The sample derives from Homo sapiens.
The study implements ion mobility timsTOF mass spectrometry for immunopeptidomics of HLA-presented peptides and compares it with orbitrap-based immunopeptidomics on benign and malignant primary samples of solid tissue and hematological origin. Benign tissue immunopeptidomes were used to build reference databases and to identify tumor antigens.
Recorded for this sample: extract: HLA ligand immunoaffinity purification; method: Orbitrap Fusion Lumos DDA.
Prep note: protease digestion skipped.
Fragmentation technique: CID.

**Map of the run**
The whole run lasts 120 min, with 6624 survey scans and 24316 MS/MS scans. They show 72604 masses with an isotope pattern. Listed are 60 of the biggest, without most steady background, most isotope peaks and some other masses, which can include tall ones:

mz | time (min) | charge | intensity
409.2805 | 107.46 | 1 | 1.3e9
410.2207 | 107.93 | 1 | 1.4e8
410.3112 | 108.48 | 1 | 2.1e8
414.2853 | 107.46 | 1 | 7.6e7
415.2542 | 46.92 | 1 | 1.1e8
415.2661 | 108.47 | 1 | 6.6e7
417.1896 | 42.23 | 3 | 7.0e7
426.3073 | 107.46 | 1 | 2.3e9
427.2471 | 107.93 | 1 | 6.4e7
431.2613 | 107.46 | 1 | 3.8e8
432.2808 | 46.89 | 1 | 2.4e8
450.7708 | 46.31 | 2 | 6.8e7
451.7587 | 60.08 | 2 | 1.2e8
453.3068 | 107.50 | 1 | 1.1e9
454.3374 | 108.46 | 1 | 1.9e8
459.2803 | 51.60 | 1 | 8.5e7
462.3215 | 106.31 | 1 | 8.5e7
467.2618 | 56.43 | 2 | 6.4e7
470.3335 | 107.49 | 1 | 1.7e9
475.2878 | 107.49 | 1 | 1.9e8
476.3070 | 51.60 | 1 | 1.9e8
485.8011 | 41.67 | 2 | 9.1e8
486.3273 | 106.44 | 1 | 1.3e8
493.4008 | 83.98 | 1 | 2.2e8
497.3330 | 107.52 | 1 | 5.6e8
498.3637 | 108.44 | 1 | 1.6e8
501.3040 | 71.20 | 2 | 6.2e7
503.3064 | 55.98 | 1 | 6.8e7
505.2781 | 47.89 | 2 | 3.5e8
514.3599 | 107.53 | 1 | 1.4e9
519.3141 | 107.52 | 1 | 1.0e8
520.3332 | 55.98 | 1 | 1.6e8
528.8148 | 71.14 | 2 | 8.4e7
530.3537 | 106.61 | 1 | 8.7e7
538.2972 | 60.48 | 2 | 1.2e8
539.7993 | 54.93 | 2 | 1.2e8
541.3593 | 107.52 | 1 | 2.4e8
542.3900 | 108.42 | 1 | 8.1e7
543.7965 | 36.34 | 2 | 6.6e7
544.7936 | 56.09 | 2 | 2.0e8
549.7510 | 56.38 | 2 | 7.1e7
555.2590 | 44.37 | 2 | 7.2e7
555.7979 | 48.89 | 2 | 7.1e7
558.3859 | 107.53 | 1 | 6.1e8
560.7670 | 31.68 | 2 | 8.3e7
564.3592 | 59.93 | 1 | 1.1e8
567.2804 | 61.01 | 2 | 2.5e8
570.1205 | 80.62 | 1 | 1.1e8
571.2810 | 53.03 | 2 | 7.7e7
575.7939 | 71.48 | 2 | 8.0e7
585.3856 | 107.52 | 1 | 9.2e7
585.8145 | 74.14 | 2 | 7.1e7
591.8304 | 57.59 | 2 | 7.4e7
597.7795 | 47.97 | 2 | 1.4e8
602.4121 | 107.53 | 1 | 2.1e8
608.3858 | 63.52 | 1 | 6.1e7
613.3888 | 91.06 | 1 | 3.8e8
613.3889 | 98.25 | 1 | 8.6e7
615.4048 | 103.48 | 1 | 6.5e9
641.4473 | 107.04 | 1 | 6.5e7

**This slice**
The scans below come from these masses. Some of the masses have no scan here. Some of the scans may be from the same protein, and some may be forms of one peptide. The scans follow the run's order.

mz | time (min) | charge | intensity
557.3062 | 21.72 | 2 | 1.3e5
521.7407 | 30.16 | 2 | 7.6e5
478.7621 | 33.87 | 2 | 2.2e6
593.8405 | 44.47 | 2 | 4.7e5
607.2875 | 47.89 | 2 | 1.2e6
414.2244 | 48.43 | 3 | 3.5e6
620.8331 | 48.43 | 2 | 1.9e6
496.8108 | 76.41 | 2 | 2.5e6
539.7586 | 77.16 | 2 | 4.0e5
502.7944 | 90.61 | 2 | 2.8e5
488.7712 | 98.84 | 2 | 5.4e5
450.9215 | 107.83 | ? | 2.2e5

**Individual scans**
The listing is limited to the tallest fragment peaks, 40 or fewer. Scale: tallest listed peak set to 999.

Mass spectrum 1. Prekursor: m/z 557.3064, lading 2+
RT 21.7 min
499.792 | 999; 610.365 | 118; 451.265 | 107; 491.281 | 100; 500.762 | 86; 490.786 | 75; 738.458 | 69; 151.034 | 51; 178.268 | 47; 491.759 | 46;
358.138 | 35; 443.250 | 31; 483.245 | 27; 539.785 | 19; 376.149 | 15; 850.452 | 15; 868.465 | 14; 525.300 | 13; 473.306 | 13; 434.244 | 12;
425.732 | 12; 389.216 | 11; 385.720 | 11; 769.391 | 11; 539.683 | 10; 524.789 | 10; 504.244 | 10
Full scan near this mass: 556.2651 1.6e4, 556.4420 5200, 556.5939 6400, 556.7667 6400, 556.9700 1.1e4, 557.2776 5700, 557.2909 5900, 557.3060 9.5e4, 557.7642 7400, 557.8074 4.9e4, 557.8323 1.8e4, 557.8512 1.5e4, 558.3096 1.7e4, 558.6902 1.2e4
Proposed peptide: DPYKHKVNI [99%]
Marked peaks:
499.792 | 999 [y8++]; 610.365 | 118 [y5]; 451.265 | 107 [y7++]; 491.281 | 100 [y8-NH3++]; 500.762 | 86 [?]; 490.786 | 75 [?]; 738.458 | 69 [y6]; 151.034 | 51 [?]; 178.268 | 47 [?]; 491.759 | 46 [b8++];
358.138 | 35 [b3-H2O]; 443.250 | 31 [?]; 483.245 | 27 [b8-NH3++]; 539.785 | 19 [?]; 376.149 | 15 [b3]; 850.452 | 15 [b7-H2O]; 868.465 | 14 [b7]; 525.300 | 13 [?]; 473.306 | 13 [y4]; 434.244 | 12 [?];
425.732 | 12 [b7-H2O++]; 389.216 | 11 [PYK internal]; 385.720 | 11 [?]; 769.391 | 11 [b6]; 539.683 | 10 [?]; 524.789 | 10 [?]; 504.244 | 10 [b4]

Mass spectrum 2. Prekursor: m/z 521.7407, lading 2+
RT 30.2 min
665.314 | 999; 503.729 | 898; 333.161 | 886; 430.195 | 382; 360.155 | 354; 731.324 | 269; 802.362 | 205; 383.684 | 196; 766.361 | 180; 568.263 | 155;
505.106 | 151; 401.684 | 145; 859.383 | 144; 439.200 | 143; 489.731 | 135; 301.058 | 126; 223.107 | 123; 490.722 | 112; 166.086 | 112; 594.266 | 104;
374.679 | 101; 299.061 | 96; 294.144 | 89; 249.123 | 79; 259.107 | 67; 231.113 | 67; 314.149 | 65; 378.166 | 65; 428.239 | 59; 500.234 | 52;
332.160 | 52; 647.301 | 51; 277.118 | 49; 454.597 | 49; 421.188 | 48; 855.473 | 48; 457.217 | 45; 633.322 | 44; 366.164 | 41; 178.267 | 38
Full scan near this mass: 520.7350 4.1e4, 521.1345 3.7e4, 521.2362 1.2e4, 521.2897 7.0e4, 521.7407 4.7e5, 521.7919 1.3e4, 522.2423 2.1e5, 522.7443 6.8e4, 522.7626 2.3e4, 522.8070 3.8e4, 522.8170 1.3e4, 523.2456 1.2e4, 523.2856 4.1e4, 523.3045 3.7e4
Proposed peptide: EFTPHHAGF [99%]
Marked peaks:
665.314 | 999 [y6]; 503.729 | 898 [?]; 333.161 | 886 [y6++]; 430.195 | 382 [b8-H2O++]; 360.155 | 354 [b3-H2O]; 731.324 | 269 [b6-H2O]; 802.362 | 205 [b7-H2O]; 383.684 | 196 [y7++]; 766.361 | 180 [y7]; 568.263 | 155 [y5];
505.106 | 151 [?]; 401.684 | 145 [b7-H2O++]; 859.383 | 144 [b8-H2O]; 439.200 | 143 [b8++]; 489.731 | 135 [?]; 301.058 | 126 [?]; 223.107 | 123 [y2]; 490.722 | 112 [?]; 166.086 | 112 [y1]; 594.266 | 104 [b5-H2O];
374.679 | 101 [y7-H2O++]; 299.061 | 96 [?]; 294.144 | 89 [y3]; 249.123 | 79 [a2]; 259.107 | 67 [b2-H2O]; 231.113 | 67 [?]; 314.149 | 65 [?]; 378.166 | 65 [b3]; 428.239 | 59 [?]; 500.234 | 52 [PHHAG internal];
332.160 | 52 [?]; 647.301 | 51 [?]; 277.118 | 49 [b2]; 454.597 | 49 [?]; 421.188 | 48 [?]; 855.473 | 48 [?]; 457.217 | 45 [y8++]; 633.322 | 44 [?]; 366.164 | 41 [b6-H2O++]; 178.267 | 38 [?]

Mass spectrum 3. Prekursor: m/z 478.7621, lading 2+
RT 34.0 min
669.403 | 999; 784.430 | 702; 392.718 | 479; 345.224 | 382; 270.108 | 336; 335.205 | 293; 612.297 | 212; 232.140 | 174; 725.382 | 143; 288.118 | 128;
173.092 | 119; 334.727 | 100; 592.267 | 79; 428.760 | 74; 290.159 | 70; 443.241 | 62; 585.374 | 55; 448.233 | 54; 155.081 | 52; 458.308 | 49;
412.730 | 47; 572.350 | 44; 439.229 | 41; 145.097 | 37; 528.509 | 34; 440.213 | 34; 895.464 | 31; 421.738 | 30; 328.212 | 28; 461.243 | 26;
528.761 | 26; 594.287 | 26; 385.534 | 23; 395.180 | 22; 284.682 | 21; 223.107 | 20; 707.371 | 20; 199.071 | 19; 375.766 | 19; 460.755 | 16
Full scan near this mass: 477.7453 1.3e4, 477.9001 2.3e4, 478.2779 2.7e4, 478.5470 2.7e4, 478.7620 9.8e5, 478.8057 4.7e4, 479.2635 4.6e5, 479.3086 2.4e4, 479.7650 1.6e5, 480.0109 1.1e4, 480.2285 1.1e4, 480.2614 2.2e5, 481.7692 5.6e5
Proposed peptide: ATDPNILGR [99%]
Marked peaks:
669.403 | 999 [y6]; 784.430 | 702 [y7]; 392.718 | 479 [y7++]; 345.224 | 382 [y3]; 270.108 | 336 [b3-H2O]; 335.205 | 293 [y6++]; 612.297 | 212 [b6]; 232.140 | 174 [y2]; 725.382 | 143 [b7]; 288.118 | 128 [b3];
173.092 | 119 [b2]; 334.727 | 100 [?]; 592.267 | 79 [?]; 428.760 | 74 [?]; 290.159 | 70 [?]; 443.241 | 62 [y8++]; 585.374 | 55 [?]; 448.233 | 54 [?]; 155.081 | 52 [b2-H2O]; 458.308 | 49 [y4];
412.730 | 47 [?]; 572.350 | 44 [y5]; 439.229 | 41 [?]; 145.097 | 37 [a2]; 528.509 | 34 [?]; 440.213 | 34 [DPNI internal]; 895.464 | 31 [?]; 421.738 | 30 [?]; 328.212 | 28 [?]; 461.243 | 26 [?];
528.761 | 26 [?]; 594.287 | 26 [b6-H2O]; 385.534 | 23 [?]; 395.180 | 22 [?]; 284.682 | 21 [?]; 223.107 | 20 [?]; 707.371 | 20 [b7-H2O]; 199.071 | 19 [?]; 375.766 | 19 [?]; 460.755 | 16 [?]

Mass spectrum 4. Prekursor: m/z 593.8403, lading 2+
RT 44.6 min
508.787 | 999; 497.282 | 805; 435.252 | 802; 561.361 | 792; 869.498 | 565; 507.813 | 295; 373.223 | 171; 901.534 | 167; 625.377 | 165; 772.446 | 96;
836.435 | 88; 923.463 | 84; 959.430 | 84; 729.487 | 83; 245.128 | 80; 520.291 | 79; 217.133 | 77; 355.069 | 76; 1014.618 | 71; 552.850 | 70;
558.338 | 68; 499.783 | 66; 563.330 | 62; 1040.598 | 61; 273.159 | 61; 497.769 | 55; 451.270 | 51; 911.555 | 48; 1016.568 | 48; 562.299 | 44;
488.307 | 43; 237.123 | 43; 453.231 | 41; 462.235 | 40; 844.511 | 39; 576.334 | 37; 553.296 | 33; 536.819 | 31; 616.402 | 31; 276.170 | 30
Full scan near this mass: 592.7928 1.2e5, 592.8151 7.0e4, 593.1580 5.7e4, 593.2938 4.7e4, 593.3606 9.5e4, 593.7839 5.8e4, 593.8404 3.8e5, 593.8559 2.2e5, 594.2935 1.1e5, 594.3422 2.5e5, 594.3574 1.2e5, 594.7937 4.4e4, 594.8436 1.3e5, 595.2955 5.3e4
Proposed peptide: AVFPFKPPQR [99%]
Marked peaks:
508.787 | 999 [y8++]; 497.282 | 805 [y4]; 435.252 | 802 [y7++]; 561.361 | 792 [?]; 869.498 | 565 [y7]; 507.813 | 295 [?]; 373.223 | 171 [PFK internal]; 901.534 | 167 [?]; 625.377 | 165 [y5]; 772.446 | 96 [y6];
836.435 | 88 [?]; 923.463 | 84 [?]; 959.430 | 84 [?]; 729.487 | 83 [?]; 245.128 | 80 [FP internal]; 520.291 | 79 [FPFK internal]; 217.133 | 77 [FP-CO internal]; 355.069 | 76 [?]; 1014.618 | 71 [?]; 552.850 | 70 [?];
558.338 | 68 [?]; 499.783 | 66 [?]; 563.330 | 62 [?]; 1040.598 | 61 [?]; 273.159 | 61 [?]; 497.769 | 55 [?]; 451.270 | 51 [?]; 911.555 | 48 [?]; 1016.568 | 48 [y8]; 562.299 | 44 [b5];
488.307 | 43 [?]; 237.123 | 43 [?]; 453.231 | 41 [?]; 462.235 | 40 [?]; 844.511 | 39 [?]; 576.334 | 37 [?]; 553.296 | 33 [?]; 536.819 | 31 [?]; 616.402 | 31 [?]; 276.170 | 30 [FK internal]

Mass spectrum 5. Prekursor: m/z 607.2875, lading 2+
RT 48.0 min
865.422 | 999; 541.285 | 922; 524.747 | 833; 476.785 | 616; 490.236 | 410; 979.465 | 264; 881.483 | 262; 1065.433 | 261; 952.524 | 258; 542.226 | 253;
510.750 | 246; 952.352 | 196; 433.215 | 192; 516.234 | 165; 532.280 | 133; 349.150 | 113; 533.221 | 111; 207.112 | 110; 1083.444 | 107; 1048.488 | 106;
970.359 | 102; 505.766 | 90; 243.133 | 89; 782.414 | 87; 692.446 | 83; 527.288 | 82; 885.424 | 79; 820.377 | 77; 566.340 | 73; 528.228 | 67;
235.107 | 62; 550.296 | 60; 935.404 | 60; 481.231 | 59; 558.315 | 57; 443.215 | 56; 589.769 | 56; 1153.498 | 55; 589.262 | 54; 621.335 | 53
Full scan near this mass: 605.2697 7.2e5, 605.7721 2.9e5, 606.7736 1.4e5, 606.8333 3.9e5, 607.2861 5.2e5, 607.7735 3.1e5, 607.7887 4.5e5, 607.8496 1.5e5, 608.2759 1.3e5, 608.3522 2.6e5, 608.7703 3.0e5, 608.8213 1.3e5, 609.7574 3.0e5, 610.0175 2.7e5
Proposed peptide: AYNPM(ox)ARDLF [99%]
Marked peaks:
865.422 | 999 [y7]; 541.285 | 922 [?]; 524.747 | 833 [b9++]; 476.785 | 616 [?]; 490.236 | 410 [y8++]; 979.465 | 264 [y8]; 881.483 | 262 [?]; 1065.433 | 261 [?]; 952.524 | 258 [?]; 542.226 | 253 [?];
510.750 | 246 [?]; 952.352 | 196 [?]; 433.215 | 192 [y7++]; 516.234 | 165 [b9-NH3++]; 532.280 | 133 [?]; 349.150 | 113 [b3]; 533.221 | 111 [?]; 207.112 | 110 [a2]; 1083.444 | 107 [?]; 1048.488 | 106 [b9];
970.359 | 102 [?]; 505.766 | 90 [?]; 243.133 | 89 [?]; 782.414 | 87 [?]; 692.446 | 83 [?]; 527.288 | 82 [?]; 885.424 | 79 [?]; 820.377 | 77 [b7]; 566.340 | 73 [?]; 528.228 | 67 [?];
235.107 | 62 [b2]; 550.296 | 60 [y4]; 935.404 | 60 [b8]; 481.231 | 59 [y8-H2O++]; 558.315 | 57 [?]; 443.215 | 56 [?]; 589.769 | 56 [?]; 1153.498 | 55 [?]; 589.262 | 54 [?]; 621.335 | 53 [y5]
Probable co-eluting peptide: APRLQSEVAEL, 2+, precursor 606.83. Ions: b5 (566.340), b7 (782.414), b8 (881.483), b9 (952.524)

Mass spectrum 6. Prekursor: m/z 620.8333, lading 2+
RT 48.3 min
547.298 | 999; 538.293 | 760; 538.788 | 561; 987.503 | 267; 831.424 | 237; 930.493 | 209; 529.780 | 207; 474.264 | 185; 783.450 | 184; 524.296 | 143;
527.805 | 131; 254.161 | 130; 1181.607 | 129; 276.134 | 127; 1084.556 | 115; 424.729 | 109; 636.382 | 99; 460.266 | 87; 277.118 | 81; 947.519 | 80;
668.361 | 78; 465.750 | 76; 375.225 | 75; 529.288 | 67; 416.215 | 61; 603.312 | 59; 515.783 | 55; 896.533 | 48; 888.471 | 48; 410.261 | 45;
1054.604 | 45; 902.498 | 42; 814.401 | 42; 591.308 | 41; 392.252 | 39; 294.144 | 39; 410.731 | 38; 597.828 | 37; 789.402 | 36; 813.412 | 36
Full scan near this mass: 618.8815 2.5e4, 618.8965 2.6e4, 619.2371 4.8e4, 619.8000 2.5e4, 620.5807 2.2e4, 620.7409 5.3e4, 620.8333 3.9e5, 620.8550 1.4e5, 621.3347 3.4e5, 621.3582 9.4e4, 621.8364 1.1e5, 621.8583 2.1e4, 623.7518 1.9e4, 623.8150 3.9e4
Proposed peptide: RPRGFAYVQF [99%]
Marked peaks:
547.298 | 999 [?]; 538.293 | 760 [b9++]; 538.788 | 561 [?]; 987.503 | 267 [y8]; 831.424 | 237 [b7-NH3]; 930.493 | 209 [b8-NH3]; 529.780 | 207 [b9-NH3++]; 474.264 | 185 [b8++]; 783.450 | 184 [?]; 524.296 | 143 [?];
527.805 | 131 [?]; 254.161 | 130 [b2]; 1181.607 | 129 [?]; 276.134 | 127 [y2-H2O]; 1084.556 | 115 [y9]; 424.729 | 109 [b7++]; 636.382 | 99 [?]; 460.266 | 87 [?]; 277.118 | 81 [y2-NH3]; 947.519 | 80 [b8];
668.361 | 78 [b6-NH3]; 465.750 | 76 [b8-NH3++]; 375.225 | 75 [?]; 529.288 | 67 [b9-H2O++]; 416.215 | 61 [b7-NH3++]; 603.312 | 59 [?]; 515.783 | 55 [?]; 896.533 | 48 [?]; 888.471 | 48 [?]; 410.261 | 45 [b3];
1054.604 | 45 [?]; 902.498 | 42 [?]; 814.401 | 42 [?]; 591.308 | 41 [?]; 392.252 | 39 [b3-H2O]; 294.144 | 39 [y2]; 410.731 | 38 [?]; 597.828 | 37 [?]; 789.402 | 36 [?]; 813.412 | 36 [?]

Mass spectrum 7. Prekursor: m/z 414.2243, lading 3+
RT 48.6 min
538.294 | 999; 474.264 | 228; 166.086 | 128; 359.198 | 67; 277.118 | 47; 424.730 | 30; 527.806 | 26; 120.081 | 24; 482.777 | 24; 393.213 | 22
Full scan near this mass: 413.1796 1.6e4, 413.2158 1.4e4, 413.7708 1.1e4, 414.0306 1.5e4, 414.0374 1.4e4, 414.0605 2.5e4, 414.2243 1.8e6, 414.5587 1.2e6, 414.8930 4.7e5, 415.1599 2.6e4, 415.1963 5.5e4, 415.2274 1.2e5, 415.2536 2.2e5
The same neutral mass as scan 6, in a different charge state and at about the same time. The peaks in common include scan 6's b7++, b8++ and b9++.
Proposed peptide: RPRGFAYVQF [90%]
Marked peaks:
538.294 | 999 [b9++]; 474.264 | 228 [b8++]; 166.086 | 128 [y1]; 359.198 | 67 [?]; 277.118 | 47 [y2-NH3]; 424.730 | 30 [b7++]; 527.806 | 26 [?]; 120.081 | 24 [immonium F]; 482.777 | 24 [?]; 393.213 | 22 [y3]

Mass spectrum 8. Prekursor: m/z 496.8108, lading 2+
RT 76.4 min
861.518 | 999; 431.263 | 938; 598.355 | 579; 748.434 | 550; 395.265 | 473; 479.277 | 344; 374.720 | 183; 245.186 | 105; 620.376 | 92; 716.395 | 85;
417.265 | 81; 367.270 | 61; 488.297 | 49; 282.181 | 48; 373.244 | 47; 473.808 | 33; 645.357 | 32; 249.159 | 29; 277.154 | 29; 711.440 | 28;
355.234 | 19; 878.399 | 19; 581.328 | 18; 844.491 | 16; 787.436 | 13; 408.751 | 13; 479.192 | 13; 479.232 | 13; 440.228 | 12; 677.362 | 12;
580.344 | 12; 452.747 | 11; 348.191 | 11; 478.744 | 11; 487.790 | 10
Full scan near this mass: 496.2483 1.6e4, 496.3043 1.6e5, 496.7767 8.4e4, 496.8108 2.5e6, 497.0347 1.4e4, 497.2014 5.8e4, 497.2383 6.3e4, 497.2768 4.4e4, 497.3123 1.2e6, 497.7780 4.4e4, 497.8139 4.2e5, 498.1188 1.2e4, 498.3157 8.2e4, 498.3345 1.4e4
Proposed peptide: LPALPQQLI [99%]
Marked peaks:
861.518 | 999 [b8]; 431.263 | 938 [?]; 598.355 | 579 [y5]; 748.434 | 550 [b7]; 395.265 | 473 [b4]; 479.277 | 344 [?]; 374.720 | 183 [?]; 245.186 | 105 [y2]; 620.376 | 92 [b6]; 716.395 | 85 [?];
417.265 | 81 [?]; 367.270 | 61 [a4]; 488.297 | 49 [prec-NH3++]; 282.181 | 48 [b3]; 373.244 | 47 [y3]; 473.808 | 33 [?]; 645.357 | 32 [?]; 249.159 | 29 [?]; 277.154 | 29 [?]; 711.440 | 28 [y6];
355.234 | 19 [y3-H2O]; 878.399 | 19 [?]; 581.328 | 18 [y5-NH3]; 844.491 | 16 [b8-NH3]; 787.436 | 13 [?]; 408.751 | 13 [?]; 479.192 | 13 [?]; 479.232 | 13 [?]; 440.228 | 12 [?]; 677.362 | 12 [?];
580.344 | 12 [?]; 452.747 | 11 [?]; 348.191 | 11 [?]; 478.744 | 11 [?]; 487.790 | 10 [?]

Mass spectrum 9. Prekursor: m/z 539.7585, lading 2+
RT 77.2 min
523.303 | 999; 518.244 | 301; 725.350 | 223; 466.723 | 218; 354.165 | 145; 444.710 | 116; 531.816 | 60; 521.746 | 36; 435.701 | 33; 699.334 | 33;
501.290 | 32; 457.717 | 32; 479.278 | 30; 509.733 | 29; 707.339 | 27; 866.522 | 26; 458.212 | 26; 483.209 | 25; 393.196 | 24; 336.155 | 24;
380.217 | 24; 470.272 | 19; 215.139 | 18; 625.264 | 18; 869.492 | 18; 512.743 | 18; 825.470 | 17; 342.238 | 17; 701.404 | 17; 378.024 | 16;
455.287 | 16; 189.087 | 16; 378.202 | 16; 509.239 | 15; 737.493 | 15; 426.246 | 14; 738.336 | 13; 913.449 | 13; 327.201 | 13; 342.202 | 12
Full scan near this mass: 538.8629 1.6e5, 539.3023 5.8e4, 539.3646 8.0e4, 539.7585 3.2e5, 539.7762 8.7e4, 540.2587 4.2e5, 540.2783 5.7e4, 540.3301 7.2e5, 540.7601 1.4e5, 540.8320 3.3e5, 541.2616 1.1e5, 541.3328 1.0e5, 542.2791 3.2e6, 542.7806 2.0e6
Proposed peptide: EYVFSVSTF [60%]; else none of these [40%]
Marked peaks:
523.303 | 999 [?]; 518.244 | 301 [?]; 725.350 | 223 [b6]; 466.723 | 218 [?]; 354.165 | 145 [y3]; 444.710 | 116 [?]; 531.816 | 60 [?]; 521.746 | 36 [?]; 435.701 | 33 [?]; 699.334 | 33 [?];
501.290 | 32 [?]; 457.717 | 32 [?]; 479.278 | 30 [?]; 509.733 | 29 [?]; 707.339 | 27 [b6-H2O]; 866.522 | 26 [?]; 458.212 | 26 [?]; 483.209 | 25 [?]; 393.196 | 24 [?]; 336.155 | 24 [y3-H2O];
380.217 | 24 [?]; 470.272 | 19 [?]; 215.139 | 18 [?]; 625.264 | 18 [?]; 869.492 | 18 [?]; 512.743 | 18 [?]; 825.470 | 17 [?]; 342.238 | 17 [?]; 701.404 | 17 [?]; 378.024 | 16 [?];
455.287 | 16 [?]; 189.087 | 16 [?]; 378.202 | 16 [?]; 509.239 | 15 [?]; 737.493 | 15 [?]; 426.246 | 14 [?]; 738.336 | 13 [?]; 913.449 | 13 [?]; 327.201 | 13 [?]; 342.202 | 12 [?]

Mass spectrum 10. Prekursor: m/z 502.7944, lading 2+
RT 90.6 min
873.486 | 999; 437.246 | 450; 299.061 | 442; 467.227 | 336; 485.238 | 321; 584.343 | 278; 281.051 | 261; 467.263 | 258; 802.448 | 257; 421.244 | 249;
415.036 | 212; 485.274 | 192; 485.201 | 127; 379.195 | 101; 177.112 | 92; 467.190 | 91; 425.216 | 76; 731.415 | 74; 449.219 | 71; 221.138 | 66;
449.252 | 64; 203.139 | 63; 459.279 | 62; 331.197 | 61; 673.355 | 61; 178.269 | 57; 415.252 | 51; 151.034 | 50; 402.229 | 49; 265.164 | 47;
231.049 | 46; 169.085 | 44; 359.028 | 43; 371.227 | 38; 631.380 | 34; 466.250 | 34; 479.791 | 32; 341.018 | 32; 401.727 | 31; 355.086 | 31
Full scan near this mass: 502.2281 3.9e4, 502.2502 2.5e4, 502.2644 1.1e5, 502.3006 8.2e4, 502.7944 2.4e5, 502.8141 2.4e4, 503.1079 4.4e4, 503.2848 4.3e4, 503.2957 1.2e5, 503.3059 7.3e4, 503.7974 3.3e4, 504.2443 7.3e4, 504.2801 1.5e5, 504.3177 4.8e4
Proposed peptide: LPYPIFAAI [99%]
Marked peaks:
873.486 | 999 [b8]; 437.246 | 450 [?]; 299.061 | 442 [?]; 467.227 | 336 [?]; 485.238 | 321 [?]; 584.343 | 278 [b5]; 281.051 | 261 [?]; 467.263 | 258 [?]; 802.448 | 257 [b7]; 421.244 | 249 [y4];
415.036 | 212 [?]; 485.274 | 192 [?]; 485.201 | 127 [?]; 379.195 | 101 [?]; 177.112 | 92 [?]; 467.190 | 91 [?]; 425.216 | 76 [?]; 731.415 | 74 [b6]; 449.219 | 71 [?]; 221.138 | 66 [?];
449.252 | 64 [?]; 203.139 | 63 [y2]; 459.279 | 62 [?]; 331.197 | 61 [?]; 673.355 | 61 [?]; 178.269 | 57 [?]; 415.252 | 51 [?]; 151.034 | 50 [?]; 402.229 | 49 [?]; 265.164 | 47 [?];
231.049 | 46 [?]; 169.085 | 44 [?]; 359.028 | 43 [?]; 371.227 | 38 [?]; 631.380 | 34 [y6]; 466.250 | 34 [?]; 479.791 | 32 [?]; 341.018 | 32 [?]; 401.727 | 31 [?]; 355.086 | 31 [?]

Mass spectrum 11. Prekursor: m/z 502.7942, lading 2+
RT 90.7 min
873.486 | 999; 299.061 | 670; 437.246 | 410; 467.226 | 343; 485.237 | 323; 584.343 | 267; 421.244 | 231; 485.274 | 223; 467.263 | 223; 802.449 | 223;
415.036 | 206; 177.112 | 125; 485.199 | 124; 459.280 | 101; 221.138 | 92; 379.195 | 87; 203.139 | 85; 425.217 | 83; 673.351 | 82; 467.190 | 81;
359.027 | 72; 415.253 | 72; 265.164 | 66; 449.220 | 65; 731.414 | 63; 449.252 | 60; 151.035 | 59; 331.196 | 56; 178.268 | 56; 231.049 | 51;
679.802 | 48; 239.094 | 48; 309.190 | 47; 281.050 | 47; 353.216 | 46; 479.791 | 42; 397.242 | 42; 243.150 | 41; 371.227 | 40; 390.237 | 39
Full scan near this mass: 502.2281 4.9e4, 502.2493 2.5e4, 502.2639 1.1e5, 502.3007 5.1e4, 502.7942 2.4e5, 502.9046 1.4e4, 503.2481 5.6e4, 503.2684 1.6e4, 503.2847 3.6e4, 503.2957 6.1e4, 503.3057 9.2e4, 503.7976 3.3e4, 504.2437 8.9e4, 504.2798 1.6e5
Same precursor as scan 10 and at about the same time. Shared peaks include scan 10's b5, b6, b7, b8, y2 and y4.
Proposed peptide: LPYPIFAAI [98%]
Marked peaks:
873.486 | 999 [b8]; 299.061 | 670 [?]; 437.246 | 410 [?]; 467.226 | 343 [?]; 485.237 | 323 [?]; 584.343 | 267 [b5]; 421.244 | 231 [y4]; 485.274 | 223 [?]; 467.263 | 223 [?]; 802.449 | 223 [b7];
415.036 | 206 [?]; 177.112 | 125 [?]; 485.199 | 124 [?]; 459.280 | 101 [?]; 221.138 | 92 [?]; 379.195 | 87 [?]; 203.139 | 85 [y2]; 425.217 | 83 [?]; 673.351 | 82 [?]; 467.190 | 81 [?];
359.027 | 72 [?]; 415.253 | 72 [?]; 265.164 | 66 [?]; 449.220 | 65 [?]; 731.414 | 63 [b6]; 449.252 | 60 [?]; 151.035 | 59 [?]; 331.196 | 56 [?]; 178.268 | 56 [?]; 231.049 | 51 [?];
679.802 | 48 [?]; 239.094 | 48 [?]; 309.190 | 47 [?]; 281.050 | 47 [?]; 353.216 | 46 [?]; 479.791 | 42 [?]; 397.242 | 42 [?]; 243.150 | 41 [?]; 371.227 | 40 [?]; 390.237 | 39 [?]

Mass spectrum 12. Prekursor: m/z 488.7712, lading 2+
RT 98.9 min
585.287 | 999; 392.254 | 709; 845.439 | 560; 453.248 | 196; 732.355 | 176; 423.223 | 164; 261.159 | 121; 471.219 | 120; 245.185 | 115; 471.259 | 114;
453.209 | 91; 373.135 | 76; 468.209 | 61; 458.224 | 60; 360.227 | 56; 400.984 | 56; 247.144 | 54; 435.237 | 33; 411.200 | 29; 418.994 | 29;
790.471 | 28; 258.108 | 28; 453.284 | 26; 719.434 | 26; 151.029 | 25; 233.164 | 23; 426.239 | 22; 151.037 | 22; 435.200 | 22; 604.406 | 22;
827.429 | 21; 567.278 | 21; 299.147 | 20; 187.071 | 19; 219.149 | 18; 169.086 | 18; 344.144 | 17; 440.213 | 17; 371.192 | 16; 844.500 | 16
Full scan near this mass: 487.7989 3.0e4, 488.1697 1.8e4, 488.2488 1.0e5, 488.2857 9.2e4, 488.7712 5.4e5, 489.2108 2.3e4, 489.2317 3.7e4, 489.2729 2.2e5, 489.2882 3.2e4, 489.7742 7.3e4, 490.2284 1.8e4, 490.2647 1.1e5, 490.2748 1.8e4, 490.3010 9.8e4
Proposed peptide: DAADIVFLI [98%]
Marked peaks:
585.287 | 999 [b6]; 392.254 | 709 [y3]; 845.439 | 560 [b8]; 453.248 | 196 [?]; 732.355 | 176 [b7]; 423.223 | 164 [?]; 261.159 | 121 [FL internal]; 471.219 | 120 [?]; 245.185 | 115 [y2]; 471.259 | 114 [?];
453.209 | 91 [?]; 373.135 | 76 [b4]; 468.209 | 61 [b5-H2O]; 458.224 | 60 [?]; 360.227 | 56 [IVF internal]; 400.984 | 56 [?]; 247.144 | 54 [VF internal]; 435.237 | 33 [?]; 411.200 | 29 [?]; 418.994 | 29 [?];
790.471 | 28 [y7]; 258.108 | 28 [b3]; 453.284 | 26 [?]; 719.434 | 26 [y6]; 151.029 | 25 [?]; 233.164 | 23 [FL-CO internal]; 426.239 | 22 [?]; 151.037 | 22 [?]; 435.200 | 22 [?]; 604.406 | 22 [y5];
827.429 | 21 [b8-H2O]; 567.278 | 21 [b6-H2O]; 299.147 | 20 [?]; 187.071 | 19 [b2]; 219.149 | 18 [VF-CO internal]; 169.086 | 18 [?]; 344.144 | 17 [?]; 440.213 | 17 [?]; 371.192 | 16 [AADI internal]; 844.500 | 16 [?]

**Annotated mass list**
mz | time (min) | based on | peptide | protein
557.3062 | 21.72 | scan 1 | DPYKHKVNI | MTOR
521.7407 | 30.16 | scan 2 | EFTPHHAGF | PLA2G4C
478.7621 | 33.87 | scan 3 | ATDPNILGR | PRKDC
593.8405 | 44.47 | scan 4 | AVFPFKPPQR | MAU2
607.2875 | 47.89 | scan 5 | AYNPM(ox)ARDLF | MTOR
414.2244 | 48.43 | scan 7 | RPRGFAYVQF | SRSF10 (or a close relative)
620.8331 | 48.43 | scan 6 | RPRGFAYVQF | SRSF10 (or a close relative)
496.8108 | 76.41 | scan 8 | LPALPQQLI | COL6A3
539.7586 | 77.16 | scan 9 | EYVFSVSTF (uncertain) | COL6A3, if the peptide is right
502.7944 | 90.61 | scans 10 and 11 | LPYPIFAAI | PLA2G4C
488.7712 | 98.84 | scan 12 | DAADIVFLI | COL6A3
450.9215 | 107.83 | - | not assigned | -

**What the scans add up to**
- Scans 1 and 5: 2 peptides of Serine/threonine-protein kinase mTOR (MTOR, P42345). These scans cover residues 895-903 and 1309-1318 of its 2549 residues.
- Scans 2, 10 and 11: 2 peptides of Cytosolic phospholipase A2 gamma (PLA2G4C, Q9UP65). These scans cover residues 167-175 and 194-202 of its 541 residues.
- Scans 8 and 12: 2 peptides of Collagen alpha-3(VI) chain (COL6A3, P12111). These scans cover residues 805-813 and 1433-1441 of its 3177 residues. Scan 9 may belong here too.